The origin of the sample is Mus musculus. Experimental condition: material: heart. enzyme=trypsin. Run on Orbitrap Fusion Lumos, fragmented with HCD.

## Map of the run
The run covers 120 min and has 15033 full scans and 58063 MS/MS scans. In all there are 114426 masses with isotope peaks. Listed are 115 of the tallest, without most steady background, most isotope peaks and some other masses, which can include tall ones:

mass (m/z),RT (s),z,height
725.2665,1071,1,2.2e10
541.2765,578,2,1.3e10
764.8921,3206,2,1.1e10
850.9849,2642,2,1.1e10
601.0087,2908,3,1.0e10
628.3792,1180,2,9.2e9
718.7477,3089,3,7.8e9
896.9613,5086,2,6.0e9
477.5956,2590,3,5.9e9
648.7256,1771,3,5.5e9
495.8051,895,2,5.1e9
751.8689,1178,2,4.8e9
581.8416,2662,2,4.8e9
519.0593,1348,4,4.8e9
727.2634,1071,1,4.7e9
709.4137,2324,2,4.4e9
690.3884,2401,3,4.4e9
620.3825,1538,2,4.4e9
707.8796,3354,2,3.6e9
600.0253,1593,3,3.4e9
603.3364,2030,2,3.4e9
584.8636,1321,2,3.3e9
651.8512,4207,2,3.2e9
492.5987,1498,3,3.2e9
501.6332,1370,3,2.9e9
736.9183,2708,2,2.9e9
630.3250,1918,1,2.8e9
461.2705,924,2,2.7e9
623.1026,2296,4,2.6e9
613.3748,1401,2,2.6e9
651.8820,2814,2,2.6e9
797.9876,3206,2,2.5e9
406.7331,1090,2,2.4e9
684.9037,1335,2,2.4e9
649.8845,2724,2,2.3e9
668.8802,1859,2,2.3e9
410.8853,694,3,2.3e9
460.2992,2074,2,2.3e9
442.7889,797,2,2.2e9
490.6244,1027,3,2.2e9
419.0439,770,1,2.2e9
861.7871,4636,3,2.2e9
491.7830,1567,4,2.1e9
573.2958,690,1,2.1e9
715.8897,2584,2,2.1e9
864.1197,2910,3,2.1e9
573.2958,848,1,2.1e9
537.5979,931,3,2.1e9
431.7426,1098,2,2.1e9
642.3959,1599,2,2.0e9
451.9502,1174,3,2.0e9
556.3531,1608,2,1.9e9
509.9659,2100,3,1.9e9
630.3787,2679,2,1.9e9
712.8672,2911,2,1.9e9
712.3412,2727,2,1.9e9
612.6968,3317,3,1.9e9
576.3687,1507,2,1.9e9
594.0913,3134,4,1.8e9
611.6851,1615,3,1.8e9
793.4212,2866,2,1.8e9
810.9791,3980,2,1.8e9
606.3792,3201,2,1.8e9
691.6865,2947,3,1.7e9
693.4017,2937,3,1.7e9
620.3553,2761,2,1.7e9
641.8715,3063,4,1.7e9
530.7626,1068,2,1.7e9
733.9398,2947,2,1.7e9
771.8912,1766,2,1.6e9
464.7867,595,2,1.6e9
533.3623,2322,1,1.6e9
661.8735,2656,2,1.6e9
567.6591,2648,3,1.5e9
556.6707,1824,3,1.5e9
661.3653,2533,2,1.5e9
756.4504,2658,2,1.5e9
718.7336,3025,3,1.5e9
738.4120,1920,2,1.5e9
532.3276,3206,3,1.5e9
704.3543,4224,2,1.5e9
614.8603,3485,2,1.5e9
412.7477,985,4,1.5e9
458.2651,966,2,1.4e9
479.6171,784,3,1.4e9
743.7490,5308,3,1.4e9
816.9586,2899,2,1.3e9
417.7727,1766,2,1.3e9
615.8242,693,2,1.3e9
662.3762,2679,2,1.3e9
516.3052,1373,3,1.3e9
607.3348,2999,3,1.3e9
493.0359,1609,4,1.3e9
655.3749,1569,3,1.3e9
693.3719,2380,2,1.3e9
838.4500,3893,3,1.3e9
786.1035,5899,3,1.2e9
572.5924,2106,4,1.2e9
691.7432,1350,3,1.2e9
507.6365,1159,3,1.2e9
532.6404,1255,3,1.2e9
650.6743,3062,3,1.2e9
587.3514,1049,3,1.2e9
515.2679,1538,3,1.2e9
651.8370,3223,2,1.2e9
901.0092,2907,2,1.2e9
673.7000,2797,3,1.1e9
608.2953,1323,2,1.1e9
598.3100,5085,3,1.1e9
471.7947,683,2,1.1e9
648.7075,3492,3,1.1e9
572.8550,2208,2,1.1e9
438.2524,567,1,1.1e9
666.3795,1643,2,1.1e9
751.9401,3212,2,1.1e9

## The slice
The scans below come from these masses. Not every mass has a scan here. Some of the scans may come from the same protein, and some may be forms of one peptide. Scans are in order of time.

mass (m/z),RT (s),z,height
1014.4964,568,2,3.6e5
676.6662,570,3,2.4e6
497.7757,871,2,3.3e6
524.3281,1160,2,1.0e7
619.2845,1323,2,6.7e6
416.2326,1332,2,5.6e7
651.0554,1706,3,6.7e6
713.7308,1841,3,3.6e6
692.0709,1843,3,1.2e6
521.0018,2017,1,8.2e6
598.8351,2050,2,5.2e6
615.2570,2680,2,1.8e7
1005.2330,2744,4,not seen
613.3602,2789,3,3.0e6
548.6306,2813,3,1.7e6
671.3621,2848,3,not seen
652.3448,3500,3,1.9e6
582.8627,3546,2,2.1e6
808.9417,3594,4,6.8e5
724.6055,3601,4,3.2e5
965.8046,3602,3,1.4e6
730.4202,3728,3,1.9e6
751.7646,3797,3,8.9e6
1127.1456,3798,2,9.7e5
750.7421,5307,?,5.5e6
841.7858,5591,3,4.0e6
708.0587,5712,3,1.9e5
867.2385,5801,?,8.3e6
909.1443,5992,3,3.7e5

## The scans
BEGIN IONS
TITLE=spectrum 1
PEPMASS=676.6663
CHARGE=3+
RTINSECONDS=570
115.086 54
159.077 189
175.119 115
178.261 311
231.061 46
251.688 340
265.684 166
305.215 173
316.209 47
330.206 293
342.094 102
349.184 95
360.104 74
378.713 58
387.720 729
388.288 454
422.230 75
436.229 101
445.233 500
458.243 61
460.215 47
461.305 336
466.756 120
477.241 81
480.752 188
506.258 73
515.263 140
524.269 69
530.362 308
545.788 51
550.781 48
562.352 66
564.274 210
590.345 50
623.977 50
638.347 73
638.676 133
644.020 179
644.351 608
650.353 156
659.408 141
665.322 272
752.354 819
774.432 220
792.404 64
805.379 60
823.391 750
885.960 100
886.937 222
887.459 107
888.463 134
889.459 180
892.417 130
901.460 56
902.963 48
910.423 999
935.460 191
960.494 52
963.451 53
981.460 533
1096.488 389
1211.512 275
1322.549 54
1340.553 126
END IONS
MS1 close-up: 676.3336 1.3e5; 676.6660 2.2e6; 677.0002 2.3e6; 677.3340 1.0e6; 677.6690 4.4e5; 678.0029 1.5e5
Assignment: (tmtpro)-QM(ox)ENSASESASARPSR
Confidence in the match: probable, 90%
Source protein: E3 ubiquitin-protein ligase RLIM (Rlim, Q9WTV7)
Peak identities:
175.119  y1+
960.494  y9+
480.752  y9++
524.269  y10++
823.391  b4+
910.423  b5+
981.460  b6+
515.263  y10-H2O++
550.781  y11-H2O++
805.379  b4-H2O+
892.417  b5-H2O+
963.451  b6-H2O+
305.215  cleaved tag

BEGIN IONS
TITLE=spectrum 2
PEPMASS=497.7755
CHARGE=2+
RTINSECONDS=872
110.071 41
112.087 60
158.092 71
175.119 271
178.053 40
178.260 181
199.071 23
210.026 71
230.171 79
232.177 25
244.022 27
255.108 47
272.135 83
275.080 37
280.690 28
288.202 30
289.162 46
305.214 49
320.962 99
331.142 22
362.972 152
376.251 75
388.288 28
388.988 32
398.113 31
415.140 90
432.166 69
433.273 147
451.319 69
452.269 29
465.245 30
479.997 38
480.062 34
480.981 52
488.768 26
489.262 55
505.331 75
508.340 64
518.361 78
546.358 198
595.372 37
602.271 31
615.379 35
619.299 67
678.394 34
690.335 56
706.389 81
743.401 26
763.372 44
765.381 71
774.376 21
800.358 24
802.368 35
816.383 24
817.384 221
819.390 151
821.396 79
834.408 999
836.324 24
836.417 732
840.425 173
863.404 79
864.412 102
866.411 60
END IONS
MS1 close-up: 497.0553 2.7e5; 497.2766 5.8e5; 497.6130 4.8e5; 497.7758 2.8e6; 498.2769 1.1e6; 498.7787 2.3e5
Assignment: (tmtpro)-AGGC(cam)GLR
Confidence in the match: unlikely, 25%
Source protein: Uncharacterized protein (Q8CDC2), if the peptide is right
Peak identities:
175.119  y1+
288.202  y2+
619.299  y6+
376.251  b1+
433.273  b2+
158.092  y1-NH3+
602.271  y6-NH3+
488.768  precursor-H2O++
489.262  precursor-NH3++
112.087  imm R-NH3
305.214  cleaved tag

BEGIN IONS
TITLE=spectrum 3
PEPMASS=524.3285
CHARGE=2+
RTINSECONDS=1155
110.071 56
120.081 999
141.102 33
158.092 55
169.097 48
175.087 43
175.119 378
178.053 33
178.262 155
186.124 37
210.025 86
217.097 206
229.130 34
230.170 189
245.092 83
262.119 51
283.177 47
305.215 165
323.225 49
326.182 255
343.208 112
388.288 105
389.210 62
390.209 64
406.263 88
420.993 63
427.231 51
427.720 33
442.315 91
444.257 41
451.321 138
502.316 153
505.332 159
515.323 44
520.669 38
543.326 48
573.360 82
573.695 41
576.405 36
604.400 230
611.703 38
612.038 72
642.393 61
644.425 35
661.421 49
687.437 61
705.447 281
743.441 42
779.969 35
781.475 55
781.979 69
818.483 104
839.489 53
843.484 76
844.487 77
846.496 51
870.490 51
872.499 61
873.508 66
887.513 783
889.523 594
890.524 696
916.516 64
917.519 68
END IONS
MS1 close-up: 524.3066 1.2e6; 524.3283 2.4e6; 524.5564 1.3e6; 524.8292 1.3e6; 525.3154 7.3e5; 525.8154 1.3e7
Assignment: (tmtpro)-TVVTPAR
Confidence in the match: confident, 99%
Source protein: Acyl-protein thioesterase 2 (Lypla2, Q9WTL7)
Peak identities:
175.119  y1+
343.208  y3+
444.257  y4+
543.326  y5+
642.393  y6+
406.263  b1+
505.332  b2+
604.400  b3+
705.447  b4+
158.092  y1-NH3+
229.130  y2-NH3+
326.182  y3-NH3+
427.231  y4-NH3+
687.437  b4-H2O+
576.405  a3+
515.323  precursor-H2O++
305.215  cleaved tag

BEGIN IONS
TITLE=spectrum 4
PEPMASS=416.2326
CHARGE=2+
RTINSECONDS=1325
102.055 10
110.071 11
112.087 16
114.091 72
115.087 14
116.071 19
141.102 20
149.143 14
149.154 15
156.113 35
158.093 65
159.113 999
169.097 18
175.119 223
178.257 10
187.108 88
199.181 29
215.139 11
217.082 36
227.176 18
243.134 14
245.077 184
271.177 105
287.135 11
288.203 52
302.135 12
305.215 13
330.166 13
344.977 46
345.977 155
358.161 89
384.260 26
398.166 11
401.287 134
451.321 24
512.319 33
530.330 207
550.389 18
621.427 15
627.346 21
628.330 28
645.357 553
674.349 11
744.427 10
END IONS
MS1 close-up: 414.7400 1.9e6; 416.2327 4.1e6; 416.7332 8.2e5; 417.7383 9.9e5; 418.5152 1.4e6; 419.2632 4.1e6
Assignment: (ac)-SDSVILR
Confidence in the match: possible, 60%
Source protein: Bile salt export pump (Abcb11, Q9QY30) (or a close relative), if the peptide is right
Peak identities:
175.119  y1+
288.203  y2+
401.287  y3+
245.077  b2+
158.093  y1-NH3+
271.177  y2-NH3+
384.260  y3-NH3+
102.055  a1+
217.082  a2+
302.135  internal DSV
112.087  imm R-NH3

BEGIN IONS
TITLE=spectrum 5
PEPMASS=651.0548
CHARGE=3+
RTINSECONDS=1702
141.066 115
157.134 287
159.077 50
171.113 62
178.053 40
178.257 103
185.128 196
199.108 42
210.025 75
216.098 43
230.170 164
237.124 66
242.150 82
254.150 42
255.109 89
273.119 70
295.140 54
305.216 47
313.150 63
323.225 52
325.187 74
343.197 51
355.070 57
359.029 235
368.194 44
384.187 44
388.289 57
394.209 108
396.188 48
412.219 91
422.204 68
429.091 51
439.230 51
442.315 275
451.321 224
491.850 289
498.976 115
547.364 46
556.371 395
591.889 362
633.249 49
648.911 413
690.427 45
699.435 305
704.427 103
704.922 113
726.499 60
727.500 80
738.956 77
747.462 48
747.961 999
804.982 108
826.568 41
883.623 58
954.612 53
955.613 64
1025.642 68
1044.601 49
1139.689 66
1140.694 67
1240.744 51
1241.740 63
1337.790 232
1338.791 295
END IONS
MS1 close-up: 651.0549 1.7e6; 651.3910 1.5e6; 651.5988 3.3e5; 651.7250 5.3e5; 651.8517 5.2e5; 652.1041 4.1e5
Assignment: ALGTNPTNAEVK(tmtpro)K(tmtpro)
Confidence in the match: confident, 99%
Source protein: Myosin light chain 1/3, skeletal muscle isoform (Myl1, P05977)
Peak identities:
451.321  y1+
883.623  y2+
442.315  y2++
491.850  y3++
556.371  y4++
591.889  y5++
648.911  y6++
699.435  y7++
747.961  y8++
804.982  y9++
185.128  b2+
242.150  b3+
343.197  b4+
547.364  y4-H2O++
690.427  y7-H2O++
738.956  y8-H2O++
325.187  b4-H2O+
439.230  b5-H2O+
157.134  a2+
141.066  internal GT-H2O
159.077  internal GT
171.113  internal LG
199.108  internal PT
216.098  internal TN
255.109  internal GTN-H2O
273.119  internal GTN
295.140  internal TNP-H2O
313.150  internal TNP
384.187  internal PTNA
305.216  cleaved tag

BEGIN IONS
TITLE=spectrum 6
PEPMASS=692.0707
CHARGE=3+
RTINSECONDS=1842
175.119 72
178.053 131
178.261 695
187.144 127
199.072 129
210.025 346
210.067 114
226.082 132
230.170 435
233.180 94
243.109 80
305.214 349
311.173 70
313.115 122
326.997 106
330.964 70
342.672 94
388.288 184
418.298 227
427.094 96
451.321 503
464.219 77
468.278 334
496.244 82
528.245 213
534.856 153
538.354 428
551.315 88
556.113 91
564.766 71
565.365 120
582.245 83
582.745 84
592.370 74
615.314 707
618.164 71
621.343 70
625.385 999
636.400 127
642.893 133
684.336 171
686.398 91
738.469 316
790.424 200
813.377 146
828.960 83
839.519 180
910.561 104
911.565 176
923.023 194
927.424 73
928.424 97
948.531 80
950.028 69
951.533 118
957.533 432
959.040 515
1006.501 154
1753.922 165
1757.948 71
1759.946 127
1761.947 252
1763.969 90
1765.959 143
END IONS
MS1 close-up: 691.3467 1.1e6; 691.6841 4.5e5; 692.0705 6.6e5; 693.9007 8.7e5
Assignment: (tmtpro)-LQEDTDK(tmtpro)ANK(tmtpro)
Confidence in the match: confident, 99%
Source protein: Nucleoprotein TPR (Tpr, F6ZDS4)
Peak identities:
451.321  y1+
565.365  y2+
636.400  y3+
534.856  y4++
592.370  y5++
642.893  y6++
828.960  y9++
418.298  b1+
790.424  b4+
1006.501  b6+
686.398  precursor-NH3+++
305.214  cleaved tag

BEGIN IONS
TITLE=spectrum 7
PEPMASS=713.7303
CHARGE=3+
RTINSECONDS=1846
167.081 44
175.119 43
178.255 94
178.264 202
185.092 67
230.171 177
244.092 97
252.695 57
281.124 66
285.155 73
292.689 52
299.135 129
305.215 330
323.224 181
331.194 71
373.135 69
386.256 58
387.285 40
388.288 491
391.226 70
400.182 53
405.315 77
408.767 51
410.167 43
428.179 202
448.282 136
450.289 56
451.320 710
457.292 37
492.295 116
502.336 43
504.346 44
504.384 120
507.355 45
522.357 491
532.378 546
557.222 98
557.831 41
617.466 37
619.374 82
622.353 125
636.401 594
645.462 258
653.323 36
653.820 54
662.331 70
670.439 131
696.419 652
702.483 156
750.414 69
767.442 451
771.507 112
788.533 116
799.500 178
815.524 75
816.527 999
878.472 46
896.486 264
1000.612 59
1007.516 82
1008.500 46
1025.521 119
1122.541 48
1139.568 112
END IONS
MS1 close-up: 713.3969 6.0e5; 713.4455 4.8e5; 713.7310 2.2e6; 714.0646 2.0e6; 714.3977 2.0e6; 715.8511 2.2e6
Assignment: (tmtpro)-KVLGNPSNEEMNAK(tmtpro)
Confidence in the match: possible, 55%
Lower-ranked matches: K(tmtpro)VLGNPSNEEMNAK(tmtpro) (possible, 45%)
Positional isomers that this scan does not fully resolve.
Source protein: Myosin light chain 1/3, skeletal muscle isoform (Myl1, P05977)
Peak identities, taking the likeliest candidate:
451.320  y1+
522.357  y2+
636.401  y3+
767.442  y4+
896.486  y5+
1025.521  y6+
1139.568  y7+
662.331  y9++
532.378  b2+
645.462  b3+
702.483  b4+
816.527  b5+
408.767  b5++
457.292  b6++
1000.612  b7+
557.831  b8++
622.353  b9++
504.346  y2-H2O+
619.374  y3-NH3+
750.414  y4-NH3+
878.472  y5-H2O+
1007.516  y6-H2O+
1008.500  y6-NH3+
1122.541  y7-NH3+
653.323  y9-H2O++
653.820  y9-NH3++
799.500  b5-NH3+
492.295  b7-NH3++
405.315  a1+
504.384  a2+
617.466  a3+
788.533  a5+
167.081  internal PS-H2O
185.092  internal PS
244.092  internal NE
281.124  internal NPS-H2O
285.155  internal LGN
299.135  internal NPS
373.135  internal NEE
428.179  internal PSNE
557.222  internal PSNEE
305.215  cleaved tag

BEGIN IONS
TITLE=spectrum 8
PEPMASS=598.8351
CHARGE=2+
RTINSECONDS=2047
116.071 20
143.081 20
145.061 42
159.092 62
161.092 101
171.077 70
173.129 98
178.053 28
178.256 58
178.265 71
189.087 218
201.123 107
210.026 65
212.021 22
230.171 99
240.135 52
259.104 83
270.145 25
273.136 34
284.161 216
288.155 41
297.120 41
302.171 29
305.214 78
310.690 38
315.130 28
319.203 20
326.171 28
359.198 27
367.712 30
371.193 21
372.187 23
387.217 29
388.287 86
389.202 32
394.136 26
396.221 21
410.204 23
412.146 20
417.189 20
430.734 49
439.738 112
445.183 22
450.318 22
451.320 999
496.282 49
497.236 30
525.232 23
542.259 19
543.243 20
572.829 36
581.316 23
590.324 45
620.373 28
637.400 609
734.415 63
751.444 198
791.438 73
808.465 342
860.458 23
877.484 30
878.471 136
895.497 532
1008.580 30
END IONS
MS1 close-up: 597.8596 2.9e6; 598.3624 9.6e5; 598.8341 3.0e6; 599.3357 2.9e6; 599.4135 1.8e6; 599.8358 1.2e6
Assignment: TSISGNWK(tmtpro)
Confidence in the match: confident, 99%
Source protein: Synapsin-2 (Syn2, Q64332) (or a close relative)
Peak identities:
451.320  y1+
637.400  y2+
751.444  y3+
808.465  y4+
895.497  y5+
1008.580  y6+
189.087  b2+
302.171  b3+
389.202  b4+
620.373  y2-NH3+
734.415  y3-NH3+
791.438  y4-NH3+
396.221  y4-NH3++
877.484  y5-H2O+
878.471  y5-NH3+
439.738  y5-NH3++
496.282  y6-NH3++
171.077  b2-H2O+
284.161  b3-H2O+
371.193  b4-H2O+
542.259  b6-H2O+
543.243  b6-NH3+
161.092  a2+
590.324  precursor-NH3++
145.061  internal SG
173.129  internal SI-CO
201.123  internal SI
259.104  internal SGN
270.145  internal SIS-H2O
288.155  internal SIS
372.187  internal ISGN
445.183  internal SGNW
159.092  imm W
305.214  cleaved tag

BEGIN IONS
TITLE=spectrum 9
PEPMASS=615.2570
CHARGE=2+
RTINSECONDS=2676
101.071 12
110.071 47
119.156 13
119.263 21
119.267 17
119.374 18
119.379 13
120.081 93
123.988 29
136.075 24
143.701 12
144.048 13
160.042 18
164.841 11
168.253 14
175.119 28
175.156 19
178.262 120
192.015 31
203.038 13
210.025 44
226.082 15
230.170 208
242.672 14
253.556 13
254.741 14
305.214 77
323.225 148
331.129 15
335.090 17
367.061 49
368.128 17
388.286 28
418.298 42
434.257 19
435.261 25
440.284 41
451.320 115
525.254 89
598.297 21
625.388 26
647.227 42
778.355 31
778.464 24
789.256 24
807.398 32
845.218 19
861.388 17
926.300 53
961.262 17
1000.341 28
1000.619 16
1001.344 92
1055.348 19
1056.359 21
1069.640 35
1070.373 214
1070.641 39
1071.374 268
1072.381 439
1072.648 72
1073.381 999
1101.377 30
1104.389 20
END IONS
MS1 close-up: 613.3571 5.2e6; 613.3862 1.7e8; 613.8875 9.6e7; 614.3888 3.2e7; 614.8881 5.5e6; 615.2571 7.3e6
Assignment: unidentified

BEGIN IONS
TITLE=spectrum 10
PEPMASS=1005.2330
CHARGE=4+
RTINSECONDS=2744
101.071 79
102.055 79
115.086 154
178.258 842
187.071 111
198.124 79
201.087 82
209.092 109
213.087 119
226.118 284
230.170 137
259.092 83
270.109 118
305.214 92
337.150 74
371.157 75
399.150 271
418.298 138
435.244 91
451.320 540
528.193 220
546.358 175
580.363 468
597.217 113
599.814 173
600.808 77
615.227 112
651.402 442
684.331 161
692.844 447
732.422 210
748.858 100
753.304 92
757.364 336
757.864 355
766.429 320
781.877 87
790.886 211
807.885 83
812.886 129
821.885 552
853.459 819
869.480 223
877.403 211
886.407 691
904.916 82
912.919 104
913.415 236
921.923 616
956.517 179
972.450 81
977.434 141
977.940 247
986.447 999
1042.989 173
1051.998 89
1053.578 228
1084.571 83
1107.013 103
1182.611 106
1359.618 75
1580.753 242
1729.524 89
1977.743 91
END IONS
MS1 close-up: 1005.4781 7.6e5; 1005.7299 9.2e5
Assignment: (tmtpro)-LQGEHSQNGEEEEAEIQPQPDGEESISDAEK(tmtpro)
Confidence in the match: confident, 99%
Source protein: RILP-like protein 1 (Rilpl1, Q9JJC6)
Peak identities:
451.320  y1+
580.363  y2+
651.402  y3+
766.429  y4+
853.459  y5+
1053.578  y7+
1182.611  y8+
1580.753  y12+
790.886  y12++
418.298  b1+
546.358  b2+
732.422  b4+
869.480  b5+
435.244  b5++
956.517  b6+
1084.571  b7+
599.814  b8++
692.844  b10++
757.364  b11++
821.885  b12++
886.407  b13++
921.923  b14++
986.447  b15++
1042.989  b16++
1107.013  b17++
781.877  y12-H2O++
684.331  b10-NH3++
748.858  b11-NH3++
812.886  b12-H2O++
877.403  b13-H2O++
912.919  b14-H2O++
913.415  b14-NH3++
977.434  b15-H2O++
977.940  b15-NH3++
187.071  internal GE
198.124  internal QP-CO
201.087  internal EA
213.087  internal PD
226.118  internal QP
259.092  internal EE
270.109  internal PDG
399.150  internal PDGE
528.193  internal PDGEE
615.227  internal PDGEES
101.071  imm Q
102.055  imm E
305.214  cleaved tag
757.864  b11++ isotope

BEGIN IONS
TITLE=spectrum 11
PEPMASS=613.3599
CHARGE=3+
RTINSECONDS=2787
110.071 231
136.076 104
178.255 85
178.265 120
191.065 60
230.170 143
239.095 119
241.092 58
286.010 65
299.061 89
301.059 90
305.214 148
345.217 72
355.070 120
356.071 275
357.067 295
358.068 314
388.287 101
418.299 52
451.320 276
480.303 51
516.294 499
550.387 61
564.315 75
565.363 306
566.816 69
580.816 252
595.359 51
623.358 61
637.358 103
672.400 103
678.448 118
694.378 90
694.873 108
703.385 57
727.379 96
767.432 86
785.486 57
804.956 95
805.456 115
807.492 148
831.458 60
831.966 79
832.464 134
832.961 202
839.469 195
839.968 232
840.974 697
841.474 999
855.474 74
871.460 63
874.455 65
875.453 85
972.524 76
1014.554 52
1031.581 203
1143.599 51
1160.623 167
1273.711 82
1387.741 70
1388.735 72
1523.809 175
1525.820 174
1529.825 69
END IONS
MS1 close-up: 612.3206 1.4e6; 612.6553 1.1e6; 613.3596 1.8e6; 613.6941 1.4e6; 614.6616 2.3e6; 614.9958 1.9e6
Assignment: (tmtpro)-IRDLNDEINK(tmtpro)
Confidence in the match: confident, 99%
Source protein: Pre-mRNA-splicing factor ISY1 homolog (Isy1, Q69ZQ2)
Peak identities:
451.320  y1+
565.363  y2+
678.448  y3+
807.492  y4+
418.299  b1+
345.217  b3++
1031.581  b6+
516.294  b6++
1160.623  b7+
580.816  b7++
1273.711  b8+
637.358  b8++
1387.741  b9+
694.378  b9++
566.816  y7-NH3++
672.400  b3-NH3+
785.486  b4-NH3+
1014.554  b6-NH3+
1143.599  b7-NH3+
305.214  cleaved tag
1388.735  b9+ isotope

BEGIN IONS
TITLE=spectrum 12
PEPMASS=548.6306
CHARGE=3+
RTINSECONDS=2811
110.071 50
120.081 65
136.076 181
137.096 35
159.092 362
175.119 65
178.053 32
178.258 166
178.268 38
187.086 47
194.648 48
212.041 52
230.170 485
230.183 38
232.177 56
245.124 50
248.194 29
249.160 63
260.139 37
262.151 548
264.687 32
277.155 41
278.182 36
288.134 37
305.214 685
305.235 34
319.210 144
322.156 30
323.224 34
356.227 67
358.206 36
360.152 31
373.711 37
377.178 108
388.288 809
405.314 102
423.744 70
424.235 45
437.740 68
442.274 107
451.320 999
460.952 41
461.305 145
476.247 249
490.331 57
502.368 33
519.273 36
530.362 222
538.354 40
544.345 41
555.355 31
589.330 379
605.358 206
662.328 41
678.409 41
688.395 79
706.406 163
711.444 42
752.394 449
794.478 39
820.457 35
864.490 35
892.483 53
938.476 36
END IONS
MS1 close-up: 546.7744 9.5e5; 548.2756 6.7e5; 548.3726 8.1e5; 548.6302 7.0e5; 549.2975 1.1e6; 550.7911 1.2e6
Assignment: K(tmtpro)GDTWYLVDSR
Confidence in the match: confident, 98%
Source protein: Ubiquitin carboxyl-terminal hydrolase 15 (Usp15, Q8R5H1)
Peak identities:
175.119  y1+
262.151  y2+
377.178  y3+
476.247  y4+
589.330  y5+
752.394  y6+
938.476  y7+
490.331  b2+
605.358  b3+
706.406  b4+
892.483  b5+
245.124  y2-NH3+
360.152  y3-NH3+
688.395  b4-H2O+
437.740  b5-H2O++
519.273  b6-H2O++
405.314  a1+
678.409  a4+
864.490  a5+
136.076  imm Y
159.092  imm W
305.214  cleaved tag

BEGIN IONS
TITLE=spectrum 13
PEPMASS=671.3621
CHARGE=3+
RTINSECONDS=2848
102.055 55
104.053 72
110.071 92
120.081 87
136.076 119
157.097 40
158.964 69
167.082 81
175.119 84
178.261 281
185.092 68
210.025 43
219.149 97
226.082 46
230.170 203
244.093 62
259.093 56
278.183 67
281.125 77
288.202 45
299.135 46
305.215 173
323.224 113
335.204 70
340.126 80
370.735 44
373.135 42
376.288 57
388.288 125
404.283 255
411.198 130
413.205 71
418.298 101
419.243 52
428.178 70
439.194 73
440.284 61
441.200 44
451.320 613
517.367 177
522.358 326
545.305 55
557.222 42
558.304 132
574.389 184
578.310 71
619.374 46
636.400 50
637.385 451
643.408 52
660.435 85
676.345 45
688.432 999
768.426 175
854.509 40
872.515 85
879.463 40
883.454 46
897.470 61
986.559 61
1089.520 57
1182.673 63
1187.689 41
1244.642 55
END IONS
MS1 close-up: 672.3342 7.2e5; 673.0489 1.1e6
Assignment: (tmtpro)-VLGNPSNEEMN(deam)AK(tmtpro)
Confidence in the match: probable, 95%
Source protein: Myosin light chain 1/3, skeletal muscle isoform (Myl1, P05977)
Peak identities:
451.320  y1+
522.358  y2+
637.385  y3+
768.426  y4+
897.470  y5+
404.283  b1+
517.367  b2+
574.389  b3+
688.432  b4+
872.515  b6+
986.559  b7+
1244.642  b9+
619.374  y3-H2O+
879.463  y5-H2O+
854.509  b6-H2O+
376.288  a1+
660.435  a4+
157.097  internal PS-CO
167.082  internal PS-H2O
185.092  internal PS
226.082  internal NE-H2O
244.093  internal NE
259.093  internal EE
281.125  internal NPS-H2O
299.135  internal NPS
373.135  internal NEE
428.178  internal PSNE
557.222  internal PSNEE
102.055  imm E
104.053  imm M
305.215  cleaved tag

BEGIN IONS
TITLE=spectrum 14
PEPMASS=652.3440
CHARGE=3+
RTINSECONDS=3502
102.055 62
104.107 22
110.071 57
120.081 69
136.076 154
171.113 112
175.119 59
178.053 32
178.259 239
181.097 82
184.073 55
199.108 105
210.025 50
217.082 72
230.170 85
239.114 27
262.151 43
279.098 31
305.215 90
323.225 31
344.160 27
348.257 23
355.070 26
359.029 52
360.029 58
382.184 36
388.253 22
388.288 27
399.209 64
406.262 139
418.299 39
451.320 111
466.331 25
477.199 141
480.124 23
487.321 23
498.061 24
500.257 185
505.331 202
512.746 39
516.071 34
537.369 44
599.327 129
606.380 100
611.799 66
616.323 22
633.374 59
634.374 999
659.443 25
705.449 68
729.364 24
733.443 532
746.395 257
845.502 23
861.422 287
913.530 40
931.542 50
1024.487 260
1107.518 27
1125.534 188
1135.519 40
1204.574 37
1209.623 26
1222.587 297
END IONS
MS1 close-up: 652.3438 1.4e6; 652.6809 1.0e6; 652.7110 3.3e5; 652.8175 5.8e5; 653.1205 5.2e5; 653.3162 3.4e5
Assignment: (tmtpro)-TVEVPTYDFVTHSR
Confidence in the match: confident, 99%
Source protein: Uridine-cytidine kinase 1 (Uck1, P52623)
Peak identities:
175.119  y1+
262.151  y2+
399.209  y3+
500.257  y4+
599.327  y5+
746.395  y6+
861.422  y7+
1024.487  y8+
512.746  y8++
1125.534  y9+
1222.587  y10+
611.799  y10++
406.262  b1+
505.331  b2+
634.374  b3+
733.443  b4+
931.542  b6+
1209.623  b8+
382.184  y3-NH3+
729.364  y6-NH3+
1107.518  y9-H2O+
1204.574  y10-H2O+
487.321  b2-H2O+
913.530  b6-H2O+
606.380  a3+
705.449  a4+
171.113  internal PT-CO
181.097  internal PT-H2O
199.108  internal PT
239.114  internal TH
279.098  internal YD
477.199  internal PTYD
102.055  imm E
110.071  imm H
120.081  imm F
136.076  imm Y
305.215  cleaved tag

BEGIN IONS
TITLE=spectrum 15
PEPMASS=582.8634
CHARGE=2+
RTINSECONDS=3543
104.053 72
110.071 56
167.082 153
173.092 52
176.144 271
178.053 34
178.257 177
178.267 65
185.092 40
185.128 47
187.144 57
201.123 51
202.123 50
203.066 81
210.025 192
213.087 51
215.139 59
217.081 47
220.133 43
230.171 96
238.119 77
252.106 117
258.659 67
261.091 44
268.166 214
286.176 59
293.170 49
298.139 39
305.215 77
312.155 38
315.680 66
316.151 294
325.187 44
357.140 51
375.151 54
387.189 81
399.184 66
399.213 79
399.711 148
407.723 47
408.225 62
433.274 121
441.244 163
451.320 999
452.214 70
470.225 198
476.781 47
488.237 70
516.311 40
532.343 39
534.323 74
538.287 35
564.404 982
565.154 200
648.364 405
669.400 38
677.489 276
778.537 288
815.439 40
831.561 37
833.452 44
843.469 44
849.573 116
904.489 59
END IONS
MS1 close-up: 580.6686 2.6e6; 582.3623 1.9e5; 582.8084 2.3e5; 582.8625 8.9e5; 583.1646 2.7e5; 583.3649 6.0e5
Assignment: SDIATLLK(tmtpro)
Confidence in the match: confident, 99%
Source protein: Ubiquitin carboxyl-terminal hydrolase 15 (Usp15, Q8R5H1)
Peak identities:
451.320  y1+
564.404  y2+
677.489  y3+
778.537  y4+
849.573  y5+
203.066  b2+
316.151  b3+
387.189  b4+
488.237  b5+
831.561  y5-H2O+
298.139  b3-H2O+
470.225  b5-H2O+
173.092  internal AT
185.128  internal IA
187.144  internal TL-CO
215.139  internal TL
268.166  internal IAT-H2O
286.176  internal IAT
305.215  cleaved tag

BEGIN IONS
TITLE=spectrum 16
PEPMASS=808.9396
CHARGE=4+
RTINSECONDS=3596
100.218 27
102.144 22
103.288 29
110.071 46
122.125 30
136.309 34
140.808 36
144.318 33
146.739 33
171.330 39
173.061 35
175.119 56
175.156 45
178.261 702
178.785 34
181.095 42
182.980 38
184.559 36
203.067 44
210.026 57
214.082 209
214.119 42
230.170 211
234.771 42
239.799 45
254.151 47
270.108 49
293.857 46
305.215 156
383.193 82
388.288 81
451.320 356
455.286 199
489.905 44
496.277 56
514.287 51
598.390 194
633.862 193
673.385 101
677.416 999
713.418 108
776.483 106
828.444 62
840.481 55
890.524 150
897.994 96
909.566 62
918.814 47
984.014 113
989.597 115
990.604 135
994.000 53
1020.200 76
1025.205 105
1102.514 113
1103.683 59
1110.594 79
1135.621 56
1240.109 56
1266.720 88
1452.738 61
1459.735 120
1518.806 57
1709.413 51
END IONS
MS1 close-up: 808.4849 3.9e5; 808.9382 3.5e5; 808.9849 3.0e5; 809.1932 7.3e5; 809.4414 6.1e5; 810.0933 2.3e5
Assignment: (tmtpro)-GK(tmtpro)DIEDGDK(tmtpro)FIC(cam)NDDFK(tmtpro)
Confidence in the match: confident, 99%
Source protein: Cullin-4B (Cul4b, A2A432)
Peak identities:
451.320  y1+
598.390  y2+
713.418  y3+
828.444  y4+
1102.514  y6+
897.994  y9++
984.014  y11++
909.566  b3+
455.286  b3++
1266.720  b6+
633.862  b6++
673.385  b10+++
305.215  cleaved tag

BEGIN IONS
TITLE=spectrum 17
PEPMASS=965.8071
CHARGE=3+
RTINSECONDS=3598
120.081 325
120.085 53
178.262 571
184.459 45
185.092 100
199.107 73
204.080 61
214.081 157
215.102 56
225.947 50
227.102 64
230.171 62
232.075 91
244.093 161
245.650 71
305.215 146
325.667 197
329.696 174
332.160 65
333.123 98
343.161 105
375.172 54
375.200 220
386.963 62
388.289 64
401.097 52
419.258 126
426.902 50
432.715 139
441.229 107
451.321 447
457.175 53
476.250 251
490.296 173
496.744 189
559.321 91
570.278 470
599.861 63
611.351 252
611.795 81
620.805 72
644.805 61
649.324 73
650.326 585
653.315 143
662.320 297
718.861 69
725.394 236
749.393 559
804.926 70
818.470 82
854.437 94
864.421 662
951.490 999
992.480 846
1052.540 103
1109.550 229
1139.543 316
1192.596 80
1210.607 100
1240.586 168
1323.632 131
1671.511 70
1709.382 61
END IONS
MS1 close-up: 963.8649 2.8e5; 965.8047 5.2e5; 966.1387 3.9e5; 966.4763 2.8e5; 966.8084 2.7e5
Assignment: (tmtpro)-NAC(cam)VDQFTTLC(cam)ATGTPENC(cam)K(tmtpro)
Confidence in the match: confident, 99%
Source protein: Xanthine dehydrogenase/oxidase (Xdh, Q00519)
Peak identities:
451.321  y1+
611.351  y2+
725.394  y3+
854.437  y4+
951.490  y5+
476.250  y5++
1052.540  y6+
1109.550  y7+
1210.607  y8+
419.258  b1+
490.296  b2+
650.326  b3+
749.393  b4+
864.421  b5+
992.480  b6+
1139.543  b7+
1240.586  b8+
1192.596  y8-H2O+
1323.632  b9-H2O+
199.107  internal TP
204.080  internal AC(cam)-CO
215.102  internal VD
227.102  internal PE
232.075  internal AC(cam)
244.093  internal DQ
333.123  internal C(cam)AT
343.161  internal VDQ
375.172  internal TLC(cam)
120.081  imm F
305.215  cleaved tag

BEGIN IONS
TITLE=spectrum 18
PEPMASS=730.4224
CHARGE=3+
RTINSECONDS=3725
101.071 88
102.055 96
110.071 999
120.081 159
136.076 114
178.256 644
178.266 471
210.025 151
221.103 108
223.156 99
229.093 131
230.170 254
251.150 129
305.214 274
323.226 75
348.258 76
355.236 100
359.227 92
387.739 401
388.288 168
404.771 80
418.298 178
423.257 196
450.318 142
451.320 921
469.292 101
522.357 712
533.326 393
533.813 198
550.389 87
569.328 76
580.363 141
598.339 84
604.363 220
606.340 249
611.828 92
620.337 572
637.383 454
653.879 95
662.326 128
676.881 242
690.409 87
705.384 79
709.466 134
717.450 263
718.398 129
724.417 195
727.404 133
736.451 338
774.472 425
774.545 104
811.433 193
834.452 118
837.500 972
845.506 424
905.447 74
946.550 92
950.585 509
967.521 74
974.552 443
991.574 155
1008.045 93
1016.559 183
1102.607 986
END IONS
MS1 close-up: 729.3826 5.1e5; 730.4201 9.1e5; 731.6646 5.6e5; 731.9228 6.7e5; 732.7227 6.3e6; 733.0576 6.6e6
Assignment: (tmtpro)-LDALGAEQHLTVDAK(tmtpro)
Confidence in the match: confident, 99%
Source protein: ADP-sugar pyrophosphatase (Nudt5, Q9JKX6)
Peak identities:
451.320  y1+
522.357  y2+
637.383  y3+
736.451  y4+
837.500  y5+
950.585  y6+
418.298  b1+
533.326  b2+
604.363  b3+
717.450  b4+
774.472  b5+
845.506  b6+
974.552  b7+
1102.607  b8+
620.337  b9++
676.881  b10++
727.404  b11++
834.452  b13++
611.828  b9-NH3++
718.398  b11-H2O++
946.550  a7+
724.417  precursor-H2O+++
223.156  internal HL-CO
251.150  internal HL
101.071  imm Q
102.055  imm E
110.071  imm H
305.214  cleaved tag

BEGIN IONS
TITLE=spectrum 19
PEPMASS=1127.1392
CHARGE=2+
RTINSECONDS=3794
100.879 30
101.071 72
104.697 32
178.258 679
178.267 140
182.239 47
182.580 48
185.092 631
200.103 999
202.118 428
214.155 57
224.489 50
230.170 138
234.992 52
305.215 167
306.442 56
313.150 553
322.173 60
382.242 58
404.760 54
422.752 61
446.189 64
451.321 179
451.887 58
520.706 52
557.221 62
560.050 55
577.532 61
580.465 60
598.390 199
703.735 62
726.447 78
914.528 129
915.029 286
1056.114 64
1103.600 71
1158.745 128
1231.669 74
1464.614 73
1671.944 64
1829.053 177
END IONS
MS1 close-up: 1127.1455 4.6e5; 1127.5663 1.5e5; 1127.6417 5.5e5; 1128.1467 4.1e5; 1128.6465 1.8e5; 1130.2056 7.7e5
Assignment: (ac)-AAQIPESDQIK(tmtpro)QFK(tmtpro)
Confidence in the match: confident, 99%
Source protein: Mitochondrial import inner membrane translocase subunit Tim9 (Timm9, Q9WV98)
Peak identities:
451.321  y1+
598.390  y2+
726.447  y3+
1158.745  y4+
914.528  y10++
185.092  b2+
313.150  b3+
557.221  internal PESDQ
101.071  imm Q
305.215  cleaved tag

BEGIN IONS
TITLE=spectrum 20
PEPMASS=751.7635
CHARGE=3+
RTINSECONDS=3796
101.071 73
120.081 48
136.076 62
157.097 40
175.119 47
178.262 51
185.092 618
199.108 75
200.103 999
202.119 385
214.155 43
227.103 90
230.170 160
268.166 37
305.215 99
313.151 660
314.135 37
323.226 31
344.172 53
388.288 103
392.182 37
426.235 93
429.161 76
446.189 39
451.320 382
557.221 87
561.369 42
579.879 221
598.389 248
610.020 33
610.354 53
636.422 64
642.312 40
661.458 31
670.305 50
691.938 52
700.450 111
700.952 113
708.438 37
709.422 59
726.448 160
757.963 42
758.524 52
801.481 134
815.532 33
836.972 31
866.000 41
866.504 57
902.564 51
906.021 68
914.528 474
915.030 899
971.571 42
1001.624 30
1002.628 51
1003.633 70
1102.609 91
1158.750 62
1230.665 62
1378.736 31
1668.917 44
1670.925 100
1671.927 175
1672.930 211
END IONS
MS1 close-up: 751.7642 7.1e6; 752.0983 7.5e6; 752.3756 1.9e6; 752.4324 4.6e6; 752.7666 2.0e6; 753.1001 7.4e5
The same neutral mass as scan 19, at another charge and at about the same time. Shared peaks include that scan's b2+, b3+, y1+, y2+, y3+, y4+ and y10++.
Assignment: (ac)-AAQIPESDQIK(tmtpro)QFK(tmtpro)
Confidence in the match: confident, 99%
Source protein: Mitochondrial import inner membrane translocase subunit Tim9 (Timm9, Q9WV98)
Peak identities:
451.320  y1+
598.389  y2+
726.448  y3+
1158.750  y4+
579.879  y4++
636.422  y5++
700.450  y6++
757.963  y7++
801.481  y8++
866.000  y9++
914.528  y10++
185.092  b2+
313.151  b3+
426.235  b4+
708.438  y3-H2O+
709.422  y3-NH3+
691.938  y6-NH3++
906.021  y10-NH3++
157.097  a2+
199.108  internal PE-CO
200.103  internal AQ
227.103  internal PE
314.135  internal PES
429.161  internal PESD
557.221  internal PESDQ
561.369  internal K(tmtpro)Q
670.305  internal PESDQI
101.071  imm Q
120.081  imm F
305.215  cleaved tag
700.952  y6++ isotope
866.504  y9++ isotope
915.030  y10++ isotope

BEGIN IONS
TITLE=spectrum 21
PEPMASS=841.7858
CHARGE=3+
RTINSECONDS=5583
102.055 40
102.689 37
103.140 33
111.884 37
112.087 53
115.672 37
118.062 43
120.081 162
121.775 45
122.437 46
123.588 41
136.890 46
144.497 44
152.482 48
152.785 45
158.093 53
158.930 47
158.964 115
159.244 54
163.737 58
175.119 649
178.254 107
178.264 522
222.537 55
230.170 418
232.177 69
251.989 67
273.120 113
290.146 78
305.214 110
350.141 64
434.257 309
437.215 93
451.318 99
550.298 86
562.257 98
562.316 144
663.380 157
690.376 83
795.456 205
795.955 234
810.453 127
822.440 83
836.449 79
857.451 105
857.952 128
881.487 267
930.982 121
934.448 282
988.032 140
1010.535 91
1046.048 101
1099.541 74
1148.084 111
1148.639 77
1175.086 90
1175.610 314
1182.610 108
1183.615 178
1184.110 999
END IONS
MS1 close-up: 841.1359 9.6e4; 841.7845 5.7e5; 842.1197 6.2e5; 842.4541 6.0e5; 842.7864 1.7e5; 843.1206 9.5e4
Assignment: (tmtpro)-EQQEDFK(tmtpro)EAFLLFDR
Confidence in the match: confident, 99%
Source protein: Myosin light chain 1/3, skeletal muscle isoform (Myl1, P05977)
Peak identities:
175.119  y1+
290.146  y2+
437.215  y3+
550.298  y4+
663.380  y5+
810.453  y6+
881.487  y7+
1010.535  y8+
795.456  y10++
434.257  b1+
562.316  b2+
690.376  b3+
934.448  b5+
857.451  b9++
930.982  b10++
158.093  y1-NH3+
273.120  y2-NH3+
102.055  imm E
112.087  imm R-NH3
120.081  imm F
305.214  cleaved tag
795.955  y10++ isotope
857.952  b9++ isotope

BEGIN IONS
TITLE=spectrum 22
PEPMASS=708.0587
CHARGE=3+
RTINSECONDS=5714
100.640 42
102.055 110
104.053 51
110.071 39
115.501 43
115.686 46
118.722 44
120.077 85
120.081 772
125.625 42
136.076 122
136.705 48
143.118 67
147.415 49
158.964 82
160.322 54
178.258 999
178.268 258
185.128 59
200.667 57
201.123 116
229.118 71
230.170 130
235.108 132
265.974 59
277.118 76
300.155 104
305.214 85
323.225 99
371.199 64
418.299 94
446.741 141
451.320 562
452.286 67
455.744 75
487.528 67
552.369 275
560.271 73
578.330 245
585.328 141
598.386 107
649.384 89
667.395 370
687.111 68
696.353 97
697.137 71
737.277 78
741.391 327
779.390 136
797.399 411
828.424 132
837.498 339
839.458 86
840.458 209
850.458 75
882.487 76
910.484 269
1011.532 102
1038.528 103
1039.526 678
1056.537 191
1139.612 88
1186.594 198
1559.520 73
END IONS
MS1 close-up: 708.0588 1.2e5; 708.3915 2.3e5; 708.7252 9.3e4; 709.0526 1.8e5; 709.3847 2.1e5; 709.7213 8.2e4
Assignment: (tmtpro)-FEDTLEFVGIDTK(tmtpro)
Confidence in the match: confident, 99%
Source protein: Cullin-4B (Cul4b, A2A432)
Peak identities:
451.320  y1+
552.369  y2+
667.395  y3+
837.498  y5+
452.286  b1+
696.353  b3+
797.399  b4+
910.484  b5+
1039.526  b6+
1186.594  b7+
649.384  y3-H2O+
779.390  b4-H2O+
882.487  a5+
1011.532  a6+
201.123  internal ID-CO
229.118  internal ID
277.118  internal EF
102.055  imm E
120.081  imm F
305.214  cleaved tag

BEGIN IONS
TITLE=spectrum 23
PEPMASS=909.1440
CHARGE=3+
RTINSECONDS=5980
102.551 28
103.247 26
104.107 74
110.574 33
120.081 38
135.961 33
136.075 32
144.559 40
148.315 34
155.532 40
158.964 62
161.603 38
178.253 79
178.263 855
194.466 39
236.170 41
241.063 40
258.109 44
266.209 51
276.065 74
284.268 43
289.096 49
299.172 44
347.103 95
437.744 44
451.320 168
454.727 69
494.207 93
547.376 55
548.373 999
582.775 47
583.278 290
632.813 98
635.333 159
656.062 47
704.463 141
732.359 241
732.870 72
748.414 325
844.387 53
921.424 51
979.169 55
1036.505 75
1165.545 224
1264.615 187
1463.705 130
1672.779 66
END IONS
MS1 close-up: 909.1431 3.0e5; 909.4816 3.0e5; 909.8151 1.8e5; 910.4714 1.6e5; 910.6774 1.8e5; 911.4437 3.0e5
Assignment: (tmtpro)-NSEIC(cam)QEVQAVC(cam)DALGVPK(tmtpro)
Confidence in the match: confident, 99%
Source protein: Protein FAM98B (Fam98b, Q80VD1)
Peak identities:
451.320  y1+
548.373  y2+
704.463  y4+
635.333  b3+
748.414  b4+
1036.505  b6+
1165.545  b7+
1264.615  b8+
1463.705  b10+
258.109  internal QE
276.065  internal C(cam)D
289.096  internal C(cam)Q
299.172  internal VQA
347.103  internal C(cam)DA

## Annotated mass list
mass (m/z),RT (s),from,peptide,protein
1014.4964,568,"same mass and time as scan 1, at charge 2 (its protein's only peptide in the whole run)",(tmtpro)-QM(ox)ENSASESASARPSR,Rlim (rests on one peptide)
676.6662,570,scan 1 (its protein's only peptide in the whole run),(tmtpro)-QM(ox)ENSASESASARPSR,Rlim (rests on one peptide)
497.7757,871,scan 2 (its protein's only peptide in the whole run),(tmtpro)-AGGC(cam)GLR (only a guess),"Uncharacterized protein (Q8CDC2), if the peptide is right (rests on one peptide)"
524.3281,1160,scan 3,(tmtpro)-TVVTPAR,Lypla2
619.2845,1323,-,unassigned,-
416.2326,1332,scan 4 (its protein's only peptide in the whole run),(ac)-SDSVILR (uncertain),"Abcb11 (or a close relative), if the peptide is right (rests on one peptide)"
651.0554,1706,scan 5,ALGTNPTNAEVK(tmtpro)K(tmtpro),Myl1
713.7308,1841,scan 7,(tmtpro)-KVLGNPSNEEMNAK(tmtpro) (site uncertain),Myl1
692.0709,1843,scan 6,(tmtpro)-LQEDTDK(tmtpro)ANK(tmtpro),Tpr
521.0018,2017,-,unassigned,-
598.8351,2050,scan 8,TSISGNWK(tmtpro),Syn2 (or a close relative)
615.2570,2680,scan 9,unassigned,-
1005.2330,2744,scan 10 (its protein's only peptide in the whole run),(tmtpro)-LQGEHSQNGEEEEAEIQPQPDGEESISDAEK(tmtpro),Rilpl1 (rests on one peptide)
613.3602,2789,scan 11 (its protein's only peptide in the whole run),(tmtpro)-IRDLNDEINK(tmtpro),Isy1 (rests on one peptide)
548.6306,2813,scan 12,K(tmtpro)GDTWYLVDSR,Usp15
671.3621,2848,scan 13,(tmtpro)-VLGNPSNEEMN(deam)AK(tmtpro),Myl1
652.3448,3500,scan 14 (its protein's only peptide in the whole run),(tmtpro)-TVEVPTYDFVTHSR,Uck1 (rests on one peptide)
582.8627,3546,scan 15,SDIATLLK(tmtpro),Usp15
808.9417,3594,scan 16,(tmtpro)-GK(tmtpro)DIEDGDK(tmtpro)FIC(cam)NDDFK(tmtpro),Cul4b
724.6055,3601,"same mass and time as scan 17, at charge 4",(tmtpro)-NAC(cam)VDQFTTLC(cam)ATGTPENC(cam)K(tmtpro),Xdh
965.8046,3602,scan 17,(tmtpro)-NAC(cam)VDQFTTLC(cam)ATGTPENC(cam)K(tmtpro),Xdh
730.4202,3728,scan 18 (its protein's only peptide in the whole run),(tmtpro)-LDALGAEQHLTVDAK(tmtpro),Nudt5 (rests on one peptide)
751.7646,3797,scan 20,(ac)-AAQIPESDQIK(tmtpro)QFK(tmtpro),Timm9
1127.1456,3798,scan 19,(ac)-AAQIPESDQIK(tmtpro)QFK(tmtpro),Timm9
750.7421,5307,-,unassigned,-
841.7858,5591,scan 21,(tmtpro)-EQQEDFK(tmtpro)EAFLLFDR,Myl1
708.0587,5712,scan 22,(tmtpro)-FEDTLEFVGIDTK(tmtpro),Cul4b
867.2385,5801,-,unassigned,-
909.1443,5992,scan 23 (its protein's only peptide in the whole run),(tmtpro)-NSEIC(cam)QEVQAVC(cam)DALGVPK(tmtpro),Fam98b (rests on one peptide)

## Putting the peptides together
- Scans 5, 7, 13 and 21: 4 peptides of Myosin light chain 1/3, skeletal muscle isoform (Myl1, P05977). These scans cover residues 44-58 and 75-100 of its 188 residues.
- Scans 12 and 15: 2 peptides of Ubiquitin carboxyl-terminal hydrolase 15 (Usp15, Q8R5H1). These scans cover residues 14-21 and 26-36 of its 981 residues.
- Scans 16 and 22: 2 peptides of Cullin-4B (Cul4b, A2A432). These scans cover residues 175-187 and 856-872 of its 970 residues.